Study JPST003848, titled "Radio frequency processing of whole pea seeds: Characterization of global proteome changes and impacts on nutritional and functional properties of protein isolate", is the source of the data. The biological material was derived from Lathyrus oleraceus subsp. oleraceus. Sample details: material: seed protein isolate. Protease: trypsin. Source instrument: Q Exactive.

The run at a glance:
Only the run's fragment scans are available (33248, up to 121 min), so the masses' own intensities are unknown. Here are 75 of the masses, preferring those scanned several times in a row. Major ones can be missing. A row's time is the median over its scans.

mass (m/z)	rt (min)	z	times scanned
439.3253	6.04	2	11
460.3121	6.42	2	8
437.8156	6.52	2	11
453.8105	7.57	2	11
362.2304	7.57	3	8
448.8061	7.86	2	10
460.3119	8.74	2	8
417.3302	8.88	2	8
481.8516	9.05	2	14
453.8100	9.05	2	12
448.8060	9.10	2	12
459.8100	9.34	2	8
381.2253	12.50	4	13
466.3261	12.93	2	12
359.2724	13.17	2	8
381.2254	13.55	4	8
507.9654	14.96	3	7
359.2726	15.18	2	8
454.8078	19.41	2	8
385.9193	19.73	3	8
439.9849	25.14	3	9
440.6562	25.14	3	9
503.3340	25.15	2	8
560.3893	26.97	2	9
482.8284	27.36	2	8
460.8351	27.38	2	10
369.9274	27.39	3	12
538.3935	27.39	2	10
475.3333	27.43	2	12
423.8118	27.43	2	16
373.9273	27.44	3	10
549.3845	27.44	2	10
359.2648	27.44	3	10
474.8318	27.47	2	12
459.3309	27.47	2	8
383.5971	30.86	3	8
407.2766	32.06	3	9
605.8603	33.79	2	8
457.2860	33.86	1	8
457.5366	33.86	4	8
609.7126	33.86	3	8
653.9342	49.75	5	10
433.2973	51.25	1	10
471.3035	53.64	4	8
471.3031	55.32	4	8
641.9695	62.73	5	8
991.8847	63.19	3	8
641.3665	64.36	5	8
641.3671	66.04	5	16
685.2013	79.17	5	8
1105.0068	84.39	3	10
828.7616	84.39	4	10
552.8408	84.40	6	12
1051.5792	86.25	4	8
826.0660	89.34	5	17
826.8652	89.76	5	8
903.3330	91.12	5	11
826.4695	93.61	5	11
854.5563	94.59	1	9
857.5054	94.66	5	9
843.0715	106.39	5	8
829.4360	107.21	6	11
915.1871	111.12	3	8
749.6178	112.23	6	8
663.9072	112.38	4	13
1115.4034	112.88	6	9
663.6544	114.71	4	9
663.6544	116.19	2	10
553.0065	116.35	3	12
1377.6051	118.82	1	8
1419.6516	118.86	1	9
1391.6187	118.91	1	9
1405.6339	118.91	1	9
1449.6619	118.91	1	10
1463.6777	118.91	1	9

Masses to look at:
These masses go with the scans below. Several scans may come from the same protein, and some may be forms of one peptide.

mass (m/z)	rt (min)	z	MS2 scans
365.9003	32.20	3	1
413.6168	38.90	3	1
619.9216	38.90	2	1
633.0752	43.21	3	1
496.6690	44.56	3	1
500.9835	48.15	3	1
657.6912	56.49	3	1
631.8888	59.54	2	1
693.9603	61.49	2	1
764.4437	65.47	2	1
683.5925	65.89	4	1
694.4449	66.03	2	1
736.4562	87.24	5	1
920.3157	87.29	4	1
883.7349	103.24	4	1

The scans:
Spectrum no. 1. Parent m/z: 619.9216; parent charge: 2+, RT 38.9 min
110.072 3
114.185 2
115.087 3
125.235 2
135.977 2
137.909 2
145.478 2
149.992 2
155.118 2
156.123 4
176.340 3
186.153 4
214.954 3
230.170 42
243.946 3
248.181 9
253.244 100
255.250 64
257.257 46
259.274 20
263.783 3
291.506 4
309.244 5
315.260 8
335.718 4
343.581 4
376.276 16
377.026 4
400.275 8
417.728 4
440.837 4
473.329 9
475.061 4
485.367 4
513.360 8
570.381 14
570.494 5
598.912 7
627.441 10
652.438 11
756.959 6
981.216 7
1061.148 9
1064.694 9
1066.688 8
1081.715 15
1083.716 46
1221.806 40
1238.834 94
Rank 1: [+229.1629]-LGIRPPK[+229.1629]
Est. probability: 90%
Protein: TATA-binding protein (KIW84_015806, A0A9D5H0W8)
Peak assignments: 230.170 [tag ion], 315.260 [a1], 376.276 [y1], 400.275 [b2], 473.329 [y2], 485.367 [a3], 513.360 [b3], 570.381 [y3], 652.438 [b4-NH3], 1238.834 [parent]

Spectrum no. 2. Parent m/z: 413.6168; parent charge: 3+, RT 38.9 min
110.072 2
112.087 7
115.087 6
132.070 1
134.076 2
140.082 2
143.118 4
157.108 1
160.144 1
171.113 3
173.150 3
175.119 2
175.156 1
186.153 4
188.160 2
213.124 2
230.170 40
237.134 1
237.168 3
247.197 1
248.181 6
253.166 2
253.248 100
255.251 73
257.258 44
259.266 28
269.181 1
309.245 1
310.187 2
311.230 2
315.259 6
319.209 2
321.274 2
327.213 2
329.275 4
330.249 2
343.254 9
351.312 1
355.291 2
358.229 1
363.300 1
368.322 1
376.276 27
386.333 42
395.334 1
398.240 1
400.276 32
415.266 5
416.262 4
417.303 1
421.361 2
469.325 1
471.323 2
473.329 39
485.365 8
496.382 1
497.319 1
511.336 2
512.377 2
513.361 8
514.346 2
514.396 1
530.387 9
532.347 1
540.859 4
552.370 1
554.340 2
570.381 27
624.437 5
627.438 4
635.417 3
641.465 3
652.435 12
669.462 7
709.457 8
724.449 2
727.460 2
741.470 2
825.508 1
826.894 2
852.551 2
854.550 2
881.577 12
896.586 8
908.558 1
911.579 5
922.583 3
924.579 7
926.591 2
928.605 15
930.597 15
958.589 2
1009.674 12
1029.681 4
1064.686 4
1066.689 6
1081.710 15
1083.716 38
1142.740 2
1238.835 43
Same neutral mass as scan 1, in a different charge state and at about the same time. Recurring here: that scan's b2, b3, y1, y2 and y3.
Rank 1: [+229.1629]-LGIRPPK[+229.1629]
Est. probability: 99%
Protein: TATA-binding protein (KIW84_015806, A0A9D5H0W8)
Peak assignments: 112.087 [imm(R-NH3)], 230.170 [tag ion], 237.168 [y2²⁺], 315.259 [a1], 327.213 [GIR internal], 343.254 [b1], 376.276 [y1], 400.276 [b2], 473.329 [y2], 485.365 [a3], 513.361 [b3], 552.370 [y3-H2O], 570.381 [y3], 641.465 [a4], 652.435 [b4-NH3], 669.462 [b4], 709.457 [y4-NH3], 896.586 [y6], 1238.835 [parent]

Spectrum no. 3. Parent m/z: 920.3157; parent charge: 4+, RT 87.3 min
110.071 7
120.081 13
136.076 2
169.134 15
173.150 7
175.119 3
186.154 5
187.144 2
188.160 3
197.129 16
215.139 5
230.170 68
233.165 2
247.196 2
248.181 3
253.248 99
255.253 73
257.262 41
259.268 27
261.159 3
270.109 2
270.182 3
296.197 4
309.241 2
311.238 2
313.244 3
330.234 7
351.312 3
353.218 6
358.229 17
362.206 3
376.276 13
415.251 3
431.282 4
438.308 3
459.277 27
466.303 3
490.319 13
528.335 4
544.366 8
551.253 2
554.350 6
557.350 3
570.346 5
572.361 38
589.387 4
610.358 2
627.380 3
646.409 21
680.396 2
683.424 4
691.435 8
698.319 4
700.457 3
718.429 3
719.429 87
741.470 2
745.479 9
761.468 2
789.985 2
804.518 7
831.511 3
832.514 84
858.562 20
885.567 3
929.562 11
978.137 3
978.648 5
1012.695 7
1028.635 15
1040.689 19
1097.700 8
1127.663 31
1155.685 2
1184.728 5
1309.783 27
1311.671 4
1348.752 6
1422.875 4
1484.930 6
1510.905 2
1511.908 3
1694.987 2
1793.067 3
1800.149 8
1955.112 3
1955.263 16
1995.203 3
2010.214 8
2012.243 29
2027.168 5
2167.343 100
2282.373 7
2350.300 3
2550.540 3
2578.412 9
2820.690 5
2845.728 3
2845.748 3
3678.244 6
Rank 1: [+229.1629]-QTIFLPVVGLVDPDK[+229.1629]LK[+229.1629]PGDLVGVNK[+229.1629]
Est. probability: 99%
Protein: TATA-binding protein (KIW84_015806, A0A9D5H0W8)
Peak assignments: 120.081 [imm(F)], 169.134 [PV-CO internal], 187.144 [TI-CO internal], 197.129 [PV internal], 215.139 [TI internal], 230.170 [tag ion], 233.165 [IF-CO internal], 261.159 [IF internal], 270.109 [PGD internal], 270.182 [VGL internal], 296.197 [PVV internal], 330.234 [a1], 353.218 [PVVG internal], 358.229 [b1], 362.206 [TIF internal], 376.276 [y1], 431.282 [a2], 459.277 [b2], 466.303 [PVVGL internal], 490.319 [y2], 544.366 [a3], 554.350 [b3-H2O], 570.346 [PDK[+229.1629] internal], 572.361 [b3], 589.387 [y3], 646.409 [y4], 691.435 [a4], 719.429 [b4], 745.479 [y5], 761.468 [y15³⁺], 804.518 [a5], 832.514 [b5], 858.562 [y6], 929.562 [b6], 978.137 [y12²⁺], 1028.635 [b7], 1040.689 [PDK[+229.1629]LK[+229.1629] internal], 1127.663 [y9], 1184.728 [b9], 1484.930 [y10], 1511.908 [b12], 1955.263 [y12], 2167.343 [y14], 2282.373 [y15], 2820.690 [b20], 3678.244 [parent]

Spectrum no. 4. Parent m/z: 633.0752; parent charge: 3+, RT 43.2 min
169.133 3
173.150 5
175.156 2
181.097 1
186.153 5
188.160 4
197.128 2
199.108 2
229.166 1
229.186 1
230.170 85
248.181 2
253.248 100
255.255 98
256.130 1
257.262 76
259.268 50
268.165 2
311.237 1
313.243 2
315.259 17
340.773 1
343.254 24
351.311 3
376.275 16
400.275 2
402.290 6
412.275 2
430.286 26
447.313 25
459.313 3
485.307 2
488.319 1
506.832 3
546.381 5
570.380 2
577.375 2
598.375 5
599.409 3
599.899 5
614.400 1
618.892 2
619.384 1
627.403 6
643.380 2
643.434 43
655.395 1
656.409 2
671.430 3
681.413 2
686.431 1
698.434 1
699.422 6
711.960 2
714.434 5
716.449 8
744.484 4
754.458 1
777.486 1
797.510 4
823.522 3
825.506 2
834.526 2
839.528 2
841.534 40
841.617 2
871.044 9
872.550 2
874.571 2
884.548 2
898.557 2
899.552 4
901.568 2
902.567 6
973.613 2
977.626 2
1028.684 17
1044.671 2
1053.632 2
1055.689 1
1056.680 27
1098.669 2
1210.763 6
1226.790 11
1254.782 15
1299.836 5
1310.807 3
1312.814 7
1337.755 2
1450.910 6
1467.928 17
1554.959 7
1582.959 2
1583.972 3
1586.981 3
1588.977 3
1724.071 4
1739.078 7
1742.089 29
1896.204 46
Rank 1: [+229.1629]-LSPATK[+229.1629]PTPVAK[+229.1629]
Est. probability: 99%
Protein: Histone H1 subtype 6 (His6, L7V1C3)
Peak assignments: 230.170 [tag ion], 256.130 [SPA internal], 268.165 [PVA internal], 315.259 [a1], 343.254 [b1], 376.275 [y1], 402.290 [a2], 412.275 [b2-H2O], 430.286 [b2], 447.313 [y2], 546.381 [y3], 570.380 [a4], 577.375 [b7²⁺], 598.375 [b4], 599.899 [y7²⁺], 618.892 [b8-H2O²⁺], 619.384 [b8-NH3²⁺], 627.403 [parent-NH3³⁺], 643.434 [y4], 671.430 [a5], 681.413 [b5-H2O], 699.422 [b5], 744.484 [y5], 823.522 [y6-H2O], 825.506 [PATK[+229.1629]PT internal], 841.534 [y6], 1028.684 [a6], 1056.680 [b6], 1226.790 [a8], 1254.782 [b8], 1299.836 [y8], 1450.910 [b10], 1467.928 [y10], 1554.959 [y11]

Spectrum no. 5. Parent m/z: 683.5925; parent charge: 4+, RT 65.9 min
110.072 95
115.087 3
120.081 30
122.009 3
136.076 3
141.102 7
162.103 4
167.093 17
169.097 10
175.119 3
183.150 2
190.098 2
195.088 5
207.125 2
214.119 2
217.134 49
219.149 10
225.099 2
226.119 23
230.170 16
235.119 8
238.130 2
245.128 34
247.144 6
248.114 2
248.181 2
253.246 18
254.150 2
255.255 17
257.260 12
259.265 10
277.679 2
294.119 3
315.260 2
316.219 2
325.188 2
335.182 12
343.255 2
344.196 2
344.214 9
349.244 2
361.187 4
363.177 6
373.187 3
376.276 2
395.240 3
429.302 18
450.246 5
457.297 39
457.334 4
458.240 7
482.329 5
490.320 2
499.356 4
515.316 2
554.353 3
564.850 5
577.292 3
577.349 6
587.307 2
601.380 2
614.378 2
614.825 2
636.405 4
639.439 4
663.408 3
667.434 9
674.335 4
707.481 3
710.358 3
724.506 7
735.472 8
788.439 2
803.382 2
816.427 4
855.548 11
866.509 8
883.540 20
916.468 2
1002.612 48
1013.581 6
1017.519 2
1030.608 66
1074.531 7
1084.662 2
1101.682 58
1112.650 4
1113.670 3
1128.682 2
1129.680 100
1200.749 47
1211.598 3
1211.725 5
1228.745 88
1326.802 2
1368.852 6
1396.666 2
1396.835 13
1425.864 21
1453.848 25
Rank 1: [+229.1629]-GGIPIC[+45.9877]FPQFANHGTLESHGFAR
Est. probability: 90%
Protein: glucose-6-phosphate 1-epimerase (KIW84_014049, A0A9D5GYM1)
Peak assignments: 110.072 [imm(H)], 120.081 [imm(F)], 175.119 [y1], 230.170 [tag ion], 316.219 [a2], 344.214 [b2], 373.187 [FPQ internal], 429.302 [a3], 450.246 [y4], 457.297 [b3], 554.353 [b4], 587.307 [y5], 639.439 [a5], 667.434 [b5], 674.335 [y6], 788.439 [a6], 803.382 [y7], 816.427 [b6], 916.468 [y8], 1017.519 [y9], 1074.531 [y10], 1211.598 [y11], 1396.666 [y13]

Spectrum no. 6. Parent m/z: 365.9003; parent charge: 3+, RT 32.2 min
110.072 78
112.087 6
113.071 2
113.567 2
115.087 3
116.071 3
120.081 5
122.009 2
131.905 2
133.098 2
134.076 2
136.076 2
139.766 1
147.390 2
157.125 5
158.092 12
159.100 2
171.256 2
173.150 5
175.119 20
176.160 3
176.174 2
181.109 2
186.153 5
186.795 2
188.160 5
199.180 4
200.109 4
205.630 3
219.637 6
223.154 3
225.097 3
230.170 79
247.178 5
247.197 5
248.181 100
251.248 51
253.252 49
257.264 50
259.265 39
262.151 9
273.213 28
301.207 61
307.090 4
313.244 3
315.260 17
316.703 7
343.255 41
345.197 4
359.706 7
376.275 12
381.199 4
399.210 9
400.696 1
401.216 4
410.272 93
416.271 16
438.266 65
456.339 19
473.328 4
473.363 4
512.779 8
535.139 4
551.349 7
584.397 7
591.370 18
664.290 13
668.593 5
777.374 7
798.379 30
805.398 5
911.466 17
Rank 1: [+229.1629]-ILQIHSR
Est. probability: 95%
Protein: TATA-binding protein (KIW84_015806, A0A9D5H0W8)
Peak assignments: 110.072 [imm(H)], 112.087 [imm(R-NH3)], 158.092 [y1-NH3], 175.119 [y1], 200.109 [y3²⁺], 230.170 [tag ion], 262.151 [y2], 315.260 [a1], 343.255 [b1], 381.199 [y3-H2O], 399.210 [y3], 456.339 [b2], 584.397 [b3]

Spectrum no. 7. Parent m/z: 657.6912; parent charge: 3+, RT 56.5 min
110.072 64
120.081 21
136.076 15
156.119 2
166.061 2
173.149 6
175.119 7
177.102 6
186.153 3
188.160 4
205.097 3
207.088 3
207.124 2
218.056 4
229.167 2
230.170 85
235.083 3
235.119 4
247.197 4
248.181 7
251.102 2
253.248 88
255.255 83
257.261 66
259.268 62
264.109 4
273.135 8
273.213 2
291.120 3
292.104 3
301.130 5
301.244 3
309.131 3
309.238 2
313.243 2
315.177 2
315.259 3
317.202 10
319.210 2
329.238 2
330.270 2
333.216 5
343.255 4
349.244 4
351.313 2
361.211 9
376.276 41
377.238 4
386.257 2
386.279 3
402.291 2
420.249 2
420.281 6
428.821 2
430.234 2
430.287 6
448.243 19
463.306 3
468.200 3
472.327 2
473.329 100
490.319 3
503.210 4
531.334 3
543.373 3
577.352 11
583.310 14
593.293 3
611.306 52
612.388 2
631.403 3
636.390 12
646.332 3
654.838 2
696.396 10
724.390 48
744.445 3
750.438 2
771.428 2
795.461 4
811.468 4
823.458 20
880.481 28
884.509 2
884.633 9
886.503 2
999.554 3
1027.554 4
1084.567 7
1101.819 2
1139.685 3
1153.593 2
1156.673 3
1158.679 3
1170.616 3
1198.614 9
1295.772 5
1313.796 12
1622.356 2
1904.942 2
Rank 1: [+229.1629]-MSYIVGFGNHYPK[+229.1629]
Est. probability: 99%
Protein: Endoglucanase (KIW84_014684, A0A9D5GZR1)
Peak assignments: 110.072 [imm(H)], 120.081 [imm(F)], 136.076 [imm(Y)], 177.102 [GF-CO internal], 205.097 [GF internal], 230.170 [tag ion], 251.102 [SY internal], 273.135 [HY-CO internal], 301.130 [HY internal], 309.131 [GNH internal], 333.216 [a1], 361.211 [b1], 376.276 [y1], 420.249 [a2], 430.234 [b2-H2O], 448.243 [b2], 473.329 [y2], 583.310 [a3], 593.293 [b3-H2O], 611.306 [b3], 636.390 [y3], 696.396 [a4], 724.390 [b4], 795.461 [a5], 823.458 [b5], 880.481 [b6], 999.554 [a7], 1027.554 [b7], 1084.567 [b8], 1170.616 [a9], 1198.614 [b9]

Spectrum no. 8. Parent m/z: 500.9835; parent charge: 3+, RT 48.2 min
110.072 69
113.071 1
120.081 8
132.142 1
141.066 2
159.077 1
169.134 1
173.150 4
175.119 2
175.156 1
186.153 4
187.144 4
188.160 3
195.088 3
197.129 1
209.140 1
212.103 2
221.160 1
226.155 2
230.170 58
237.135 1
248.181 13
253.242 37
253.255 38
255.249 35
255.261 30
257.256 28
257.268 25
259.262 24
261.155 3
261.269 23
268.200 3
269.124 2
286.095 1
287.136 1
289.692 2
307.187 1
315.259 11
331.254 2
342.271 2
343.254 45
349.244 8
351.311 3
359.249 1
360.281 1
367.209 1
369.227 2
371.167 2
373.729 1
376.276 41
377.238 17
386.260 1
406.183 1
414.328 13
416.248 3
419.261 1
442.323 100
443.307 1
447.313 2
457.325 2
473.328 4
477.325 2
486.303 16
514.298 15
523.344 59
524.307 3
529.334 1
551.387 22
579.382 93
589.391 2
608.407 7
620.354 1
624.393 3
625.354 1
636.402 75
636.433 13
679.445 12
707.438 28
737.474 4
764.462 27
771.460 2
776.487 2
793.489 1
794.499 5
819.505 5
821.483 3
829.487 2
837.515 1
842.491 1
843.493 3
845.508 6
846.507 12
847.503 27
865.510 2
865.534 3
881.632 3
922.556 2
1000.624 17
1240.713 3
Rank 1: [+229.1629]-LVHGAGTLFK[+229.1629]
Est. probability: 99%
Protein: Endoglucanase (KIW84_014684, A0A9D5GZR1)
Peak assignments: 110.072 [imm(H)], 120.081 [imm(F)], 141.066 [GT-H2O internal], 159.077 [GT internal], 195.088 [HG internal], 209.140 [VH-CO internal], 230.170 [tag ion], 237.135 [VH internal], 287.136 [GAGT internal], 315.259 [a1], 343.254 [b1], 359.249 [y1-NH3], 373.729 [b6-H2O²⁺], 376.276 [y1], 414.328 [a2], 442.323 [b2], 523.344 [y2], 551.387 [a3], 579.382 [b3], 608.407 [a4], 636.402 [b4], 636.433 [y3], 679.445 [a5], 707.438 [b5], 737.474 [y4], 764.462 [b6], 776.487 [y5-H2O], 794.499 [y5], 837.515 [a7], 847.503 [b7-H2O], 865.510 [b7], 865.534 [y6], 922.556 [y7]

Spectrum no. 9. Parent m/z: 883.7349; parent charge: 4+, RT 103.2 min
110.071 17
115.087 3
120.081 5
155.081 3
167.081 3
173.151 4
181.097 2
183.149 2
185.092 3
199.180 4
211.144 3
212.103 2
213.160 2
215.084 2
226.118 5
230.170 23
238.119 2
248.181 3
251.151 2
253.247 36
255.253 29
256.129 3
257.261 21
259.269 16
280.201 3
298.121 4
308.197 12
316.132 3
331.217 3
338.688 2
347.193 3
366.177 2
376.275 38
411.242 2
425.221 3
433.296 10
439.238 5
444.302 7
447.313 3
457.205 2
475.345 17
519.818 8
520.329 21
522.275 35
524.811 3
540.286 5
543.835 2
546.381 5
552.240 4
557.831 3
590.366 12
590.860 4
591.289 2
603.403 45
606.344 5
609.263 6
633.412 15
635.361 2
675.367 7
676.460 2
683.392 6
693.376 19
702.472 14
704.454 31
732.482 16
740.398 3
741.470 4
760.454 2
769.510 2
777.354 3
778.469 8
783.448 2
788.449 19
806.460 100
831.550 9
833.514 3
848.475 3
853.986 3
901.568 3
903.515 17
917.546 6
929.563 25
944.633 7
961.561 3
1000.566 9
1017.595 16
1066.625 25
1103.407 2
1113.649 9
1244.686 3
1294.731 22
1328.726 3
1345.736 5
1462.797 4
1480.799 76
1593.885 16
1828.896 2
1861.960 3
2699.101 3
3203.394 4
Rank 1: [+229.1629]-TQFSLPPLMTLILGEPGTGGSSTPSMVGAVK[+229.1629]
Est. probability: 99%
Protein: phosphomevalonate kinase (KIW84_052406, A0A9D4WS06)
Peak assignments: 120.081 [imm(F)], 230.170 [tag ion], 238.119 [PGT-H2O internal], 256.129 [PGT internal], 298.121 [PSM-H2O internal], 308.197 [LPP internal], 316.132 [PSM internal], 331.217 [b1], 376.275 [y1], 439.238 [PPLM internal], 457.205 [PGTGGS internal], 475.345 [y2], 540.286 [PPLMT internal], 546.381 [y3], 603.403 [y4], 606.344 [b3], 675.367 [y12²⁺], 693.376 [b4], 702.472 [y5], 778.469 [a5], 788.449 [b5-H2O], 806.460 [b5], 833.514 [y6], 903.515 [b6], 1000.566 [b7], 1017.595 [y8], 1113.649 [b8], 1244.686 [b9], 1345.736 [b10]

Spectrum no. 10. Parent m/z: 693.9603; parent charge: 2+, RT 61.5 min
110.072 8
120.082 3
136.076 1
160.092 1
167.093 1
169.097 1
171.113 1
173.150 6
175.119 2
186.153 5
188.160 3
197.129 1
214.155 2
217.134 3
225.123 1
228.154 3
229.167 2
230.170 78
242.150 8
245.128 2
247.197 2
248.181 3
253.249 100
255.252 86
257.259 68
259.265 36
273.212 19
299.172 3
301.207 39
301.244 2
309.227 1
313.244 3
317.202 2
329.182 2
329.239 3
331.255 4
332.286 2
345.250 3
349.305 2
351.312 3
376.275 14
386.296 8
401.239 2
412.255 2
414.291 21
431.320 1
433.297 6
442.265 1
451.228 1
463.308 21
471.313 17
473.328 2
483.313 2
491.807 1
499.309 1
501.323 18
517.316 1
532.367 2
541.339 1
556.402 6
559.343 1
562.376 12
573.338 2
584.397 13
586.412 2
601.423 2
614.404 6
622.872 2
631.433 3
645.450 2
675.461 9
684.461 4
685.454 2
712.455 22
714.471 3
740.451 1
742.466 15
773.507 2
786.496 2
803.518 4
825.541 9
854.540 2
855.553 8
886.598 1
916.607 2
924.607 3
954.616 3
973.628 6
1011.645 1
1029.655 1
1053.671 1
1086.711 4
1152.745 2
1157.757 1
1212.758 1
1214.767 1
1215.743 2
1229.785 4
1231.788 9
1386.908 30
Rank 1: [+229.1629]-ALGIINLSK[+229.1629]
Est. probability: 99%
Protein: Reverse transcriptase RNase H-like domain-containing protein (KIW84_051801, A0A9D4WQE5)
Peak assignments: 230.170 [tag ion], 273.212 [a1], 301.207 [b1], 376.275 [y1], 386.296 [a2], 414.291 [b2], 463.308 [y2], 471.313 [b3], 556.402 [a4], 584.397 [b4], 786.496 [y5-NH3], 803.518 [y5], 916.607 [y6], 924.607 [b7], 973.628 [y7], 1011.645 [b8], 1086.711 [y8], 1386.908 [parent]

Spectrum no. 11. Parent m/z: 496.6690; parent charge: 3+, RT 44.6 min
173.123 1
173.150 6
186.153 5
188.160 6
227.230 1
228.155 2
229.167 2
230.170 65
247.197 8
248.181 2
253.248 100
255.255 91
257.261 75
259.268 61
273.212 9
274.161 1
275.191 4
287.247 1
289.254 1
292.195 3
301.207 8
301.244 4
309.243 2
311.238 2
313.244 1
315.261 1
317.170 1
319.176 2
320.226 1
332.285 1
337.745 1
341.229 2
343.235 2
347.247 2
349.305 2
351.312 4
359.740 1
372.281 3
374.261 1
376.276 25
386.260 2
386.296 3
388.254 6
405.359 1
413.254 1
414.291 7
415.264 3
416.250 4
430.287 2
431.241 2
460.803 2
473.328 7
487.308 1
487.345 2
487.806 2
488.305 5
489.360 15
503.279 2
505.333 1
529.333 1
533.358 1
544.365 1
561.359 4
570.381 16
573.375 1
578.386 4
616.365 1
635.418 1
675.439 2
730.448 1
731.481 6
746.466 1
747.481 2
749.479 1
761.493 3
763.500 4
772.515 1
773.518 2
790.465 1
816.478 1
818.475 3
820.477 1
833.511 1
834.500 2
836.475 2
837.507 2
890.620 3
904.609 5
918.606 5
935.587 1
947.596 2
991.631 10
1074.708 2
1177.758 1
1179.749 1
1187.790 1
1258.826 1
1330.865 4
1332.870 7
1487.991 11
Rank 1: [+229.1629]-AIFK[+229.1629]PPK[+229.1629]
Est. probability: 90%
Protein: glucose-6-phosphate 1-epimerase (KIW84_014049, A0A9D5GYM1)
Peak assignments: 230.170 [tag ion], 273.212 [a1], 301.207 [b1], 376.276 [y1], 386.296 [a2], 414.291 [b2], 473.328 [y2], 561.359 [b3], 570.381 [y3], 1074.708 [y5], 1187.790 [y6], 1487.991 [parent]

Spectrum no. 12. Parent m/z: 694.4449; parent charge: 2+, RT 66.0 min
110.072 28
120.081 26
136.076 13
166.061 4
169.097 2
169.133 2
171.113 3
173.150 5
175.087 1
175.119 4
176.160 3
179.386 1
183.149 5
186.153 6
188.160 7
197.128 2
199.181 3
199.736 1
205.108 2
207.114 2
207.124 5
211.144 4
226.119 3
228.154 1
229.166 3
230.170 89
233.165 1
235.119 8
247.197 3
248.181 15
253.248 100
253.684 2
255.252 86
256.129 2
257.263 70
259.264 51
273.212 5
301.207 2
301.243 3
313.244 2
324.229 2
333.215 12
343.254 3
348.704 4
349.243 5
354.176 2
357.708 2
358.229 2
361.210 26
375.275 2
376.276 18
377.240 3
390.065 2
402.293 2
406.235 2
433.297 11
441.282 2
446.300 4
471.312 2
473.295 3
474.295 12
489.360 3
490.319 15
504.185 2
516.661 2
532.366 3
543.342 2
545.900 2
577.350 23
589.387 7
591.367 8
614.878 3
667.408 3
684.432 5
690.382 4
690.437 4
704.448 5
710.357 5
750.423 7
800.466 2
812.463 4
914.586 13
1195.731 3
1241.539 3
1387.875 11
Rank 1: [+229.1629]-MLPLLTNK[+229.1629]
Est. probability: 85%
Not ruled out: none of these, probability 15%
Protein: Protein FAM136A (KIW84_056458, A0A9D5AMM7)
Peak assignments: 230.170 [tag ion], 333.215 [a1], 361.210 [b1], 376.276 [y1], 446.300 [a2], 473.295 [y2-NH3], 474.295 [b2], 490.319 [y2], 591.367 [y3], 684.432 [b4], 704.448 [y4], 914.586 [y6], 1387.875 [parent]

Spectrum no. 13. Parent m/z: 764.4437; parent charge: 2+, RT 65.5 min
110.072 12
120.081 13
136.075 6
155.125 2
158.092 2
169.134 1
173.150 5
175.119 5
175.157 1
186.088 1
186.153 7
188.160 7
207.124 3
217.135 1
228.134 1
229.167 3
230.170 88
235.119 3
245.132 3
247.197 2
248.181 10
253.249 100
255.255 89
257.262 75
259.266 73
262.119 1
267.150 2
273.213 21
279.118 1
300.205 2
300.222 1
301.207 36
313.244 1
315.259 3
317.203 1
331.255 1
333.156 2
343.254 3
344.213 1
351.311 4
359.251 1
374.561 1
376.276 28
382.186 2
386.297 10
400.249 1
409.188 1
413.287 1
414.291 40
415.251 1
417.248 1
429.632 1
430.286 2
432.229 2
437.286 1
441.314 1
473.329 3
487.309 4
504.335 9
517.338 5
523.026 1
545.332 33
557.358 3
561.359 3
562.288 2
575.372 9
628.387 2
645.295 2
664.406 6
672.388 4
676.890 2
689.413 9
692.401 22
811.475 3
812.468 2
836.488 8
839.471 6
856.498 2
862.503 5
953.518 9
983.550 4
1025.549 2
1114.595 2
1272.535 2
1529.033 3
Rank 1: [+229.1629]-ALMFFNAQK[+229.1629]
Est. probability: 99%
Protein: Endoglucanase (KIW84_014684, A0A9D5GZR1)
Peak assignments: 120.081 [imm(F)], 230.170 [tag ion], 273.213 [a1], 301.207 [b1], 333.156 [FNA internal], 359.251 [y1-NH3], 376.276 [y1], 386.297 [a2], 409.188 [FFN internal], 414.291 [b2], 487.309 [y2-NH3], 504.335 [y2], 517.338 [a3], 545.332 [b3], 557.358 [y3-H2O], 575.372 [y3], 664.406 [a4], 672.388 [y4-NH3], 689.413 [y4], 692.401 [b4], 811.475 [a5], 836.488 [y5], 839.471 [b5], 953.518 [b6], 983.550 [y6], 1114.595 [y7]

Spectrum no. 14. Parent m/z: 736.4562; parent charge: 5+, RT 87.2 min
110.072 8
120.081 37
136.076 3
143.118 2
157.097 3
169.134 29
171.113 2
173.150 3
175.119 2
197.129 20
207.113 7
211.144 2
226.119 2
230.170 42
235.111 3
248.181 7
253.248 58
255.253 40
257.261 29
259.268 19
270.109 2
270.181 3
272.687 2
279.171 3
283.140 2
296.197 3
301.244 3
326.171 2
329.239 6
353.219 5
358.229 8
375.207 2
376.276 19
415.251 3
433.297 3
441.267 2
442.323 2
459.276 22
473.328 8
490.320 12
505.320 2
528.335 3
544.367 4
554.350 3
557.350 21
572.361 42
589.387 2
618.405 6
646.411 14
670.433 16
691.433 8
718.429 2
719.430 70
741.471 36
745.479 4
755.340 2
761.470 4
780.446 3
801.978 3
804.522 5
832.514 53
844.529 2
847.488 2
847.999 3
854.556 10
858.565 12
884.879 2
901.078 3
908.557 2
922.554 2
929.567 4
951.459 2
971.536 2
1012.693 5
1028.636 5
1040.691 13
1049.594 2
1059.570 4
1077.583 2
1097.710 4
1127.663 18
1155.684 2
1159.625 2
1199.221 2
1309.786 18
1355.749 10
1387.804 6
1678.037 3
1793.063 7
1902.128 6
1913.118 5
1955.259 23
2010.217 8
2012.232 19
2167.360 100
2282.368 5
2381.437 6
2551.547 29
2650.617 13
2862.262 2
Same neutral mass as scan 3, at another charge and at about the same time. Recurring here: scan 3's y3, y4, y5, y6, y9, y12, y14 and y15.
Rank 1: [+229.1629]-QTIFLPVVGLVDPDK[+229.1629]LK[+229.1629]PGDLVGVNK[+229.1629]
Est. probability: 99%
Protein: TATA-binding protein (KIW84_015806, A0A9D5H0W8)
Peak assignments: 120.081 [imm(F)], 143.118 [GL-CO internal], 157.097 [VG internal], 169.134 [PV-CO internal], 171.113 [GL internal], 197.129 [PV internal], 211.144 [LP internal], 230.170 [tag ion], 270.109 [PGD internal], 270.181 [VGL internal], 296.197 [PVV internal], 353.219 [PVVG internal], 358.229 [b1], 376.276 [y1], 441.267 [b2-H2O], 459.276 [b2], 490.320 [y2], 544.367 [a3], 554.350 [b3-H2O], 572.361 [b3], 589.387 [y3], 646.411 [y4], 691.433 [a4], 719.430 [b4], 745.479 [y5], 804.522 [a5], 832.514 [b5], 858.565 [y6], 929.567 [b6], 1028.636 [b7], 1040.691 [PDK[+229.1629]LK[+229.1629] internal], 1127.663 [y9], 1955.259 [y12], 2167.360 [y14], 2282.368 [y15], 2381.437 [y16], 2650.617 [y19]

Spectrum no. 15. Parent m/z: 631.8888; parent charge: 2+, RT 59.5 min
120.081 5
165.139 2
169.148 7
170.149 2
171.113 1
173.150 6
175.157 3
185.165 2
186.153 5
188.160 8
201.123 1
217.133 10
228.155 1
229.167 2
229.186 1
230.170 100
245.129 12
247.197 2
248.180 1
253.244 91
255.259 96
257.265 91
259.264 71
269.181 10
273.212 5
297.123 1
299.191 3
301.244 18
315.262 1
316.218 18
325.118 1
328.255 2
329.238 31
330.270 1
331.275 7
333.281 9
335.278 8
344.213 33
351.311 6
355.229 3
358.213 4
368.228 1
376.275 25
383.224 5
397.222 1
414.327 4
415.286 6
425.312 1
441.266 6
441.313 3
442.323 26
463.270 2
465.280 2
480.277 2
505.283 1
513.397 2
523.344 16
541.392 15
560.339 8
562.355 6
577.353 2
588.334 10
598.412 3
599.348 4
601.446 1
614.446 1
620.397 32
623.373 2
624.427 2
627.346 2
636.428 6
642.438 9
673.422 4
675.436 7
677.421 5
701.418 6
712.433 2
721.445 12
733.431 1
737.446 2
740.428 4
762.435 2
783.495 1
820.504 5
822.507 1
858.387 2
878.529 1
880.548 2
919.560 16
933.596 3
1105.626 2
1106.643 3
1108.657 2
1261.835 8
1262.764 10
Rank 1: [+229.1629]-VMAGLWK[+229.1629]
Est. probability: 25%
Not ruled out: none of these, probability 75%
Protein: J domain-containing protein (KIW84_030925, A0A9D4XPV6), if the peptide is right
Peak assignments: 230.170 [tag ion], 301.244 [a1], 329.238 [b1], 376.275 [y1], 560.339 [a4], 562.355 [y2], 588.334 [b4], 623.373 [parent-NH3²⁺], 673.422 [a5], 675.436 [y3], 701.418 [b5], 1262.764 [parent]
Probably co-isolated: [+229.1629]-VIVTPFK[+229.1629] (2+), giving 442.323 [b2], 523.344 [y2], 541.392 [b3], 620.397 [y3], 642.438 [b4], 721.445 [y4], 933.596 [y6]

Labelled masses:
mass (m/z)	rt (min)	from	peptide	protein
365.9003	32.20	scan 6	[+229.1629]-ILQIHSR	TATA-binding protein (A0A9D5H0W8)
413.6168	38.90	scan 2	[+229.1629]-LGIRPPK[+229.1629]	TATA-binding protein (A0A9D5H0W8)
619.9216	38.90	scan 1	[+229.1629]-LGIRPPK[+229.1629]	TATA-binding protein (A0A9D5H0W8)
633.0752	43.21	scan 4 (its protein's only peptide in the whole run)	[+229.1629]-LSPATK[+229.1629]PTPVAK[+229.1629]	His6 (rests on one peptide)
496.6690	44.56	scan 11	[+229.1629]-AIFK[+229.1629]PPK[+229.1629]	glucose-6-phosphate 1-epimerase (A0A9D5GYM1)
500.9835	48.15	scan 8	[+229.1629]-LVHGAGTLFK[+229.1629]	Endoglucanase (A0A9D5GZR1)
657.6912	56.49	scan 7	[+229.1629]-MSYIVGFGNHYPK[+229.1629]	Endoglucanase (A0A9D5GZR1)
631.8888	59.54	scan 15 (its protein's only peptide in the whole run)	[+229.1629]-VMAGLWK[+229.1629] (only a guess)	J domain-containing protein (A0A9D4XPV6), if the peptide is right (rests on one peptide)
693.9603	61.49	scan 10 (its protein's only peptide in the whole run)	[+229.1629]-ALGIINLSK[+229.1629]	Reverse transcriptase RNase H-like domain-containing protein (A0A9D4WQE5) (rests on one peptide)
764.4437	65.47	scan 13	[+229.1629]-ALMFFNAQK[+229.1629]	Endoglucanase (A0A9D5GZR1)
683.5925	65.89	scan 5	[+229.1629]-GGIPIC[+45.9877]FPQFANHGTLESHGFAR	glucose-6-phosphate 1-epimerase (A0A9D5GYM1)
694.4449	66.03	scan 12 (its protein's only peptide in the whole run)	[+229.1629]-MLPLLTNK[+229.1629]	Protein FAM136A (A0A9D5AMM7) (rests on one peptide)
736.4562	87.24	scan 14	[+229.1629]-QTIFLPVVGLVDPDK[+229.1629]LK[+229.1629]PGDLVGVNK[+229.1629]	TATA-binding protein (A0A9D5H0W8)
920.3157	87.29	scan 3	[+229.1629]-QTIFLPVVGLVDPDK[+229.1629]LK[+229.1629]PGDLVGVNK[+229.1629]	TATA-binding protein (A0A9D5H0W8)
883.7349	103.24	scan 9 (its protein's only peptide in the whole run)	[+229.1629]-TQFSLPPLMTLILGEPGTGGSSTPSMVGAVK[+229.1629]	phosphomevalonate kinase (A0A9D4WS06) (rests on one peptide)

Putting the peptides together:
- Scans 1, 2, 3, 6 and 14: 3 peptides of TATA-binding protein (KIW84_015806, A0A9D5H0W8). These scans cover residues 114-139, 199-205 and 349-355 of its 423 residues.
- Scans 5 and 11: 2 peptides of glucose-6-phosphate 1-epimerase (KIW84_014049, A0A9D5GYM1). These scans cover residues 66-72 and 76-98 of its 323 residues.
- Scans 7, 8 and 13: 3 peptides of Endoglucanase (KIW84_014684, A0A9D5GZR1). These scans cover residues 117-125, 295-304 and 499-511 of its 620 residues.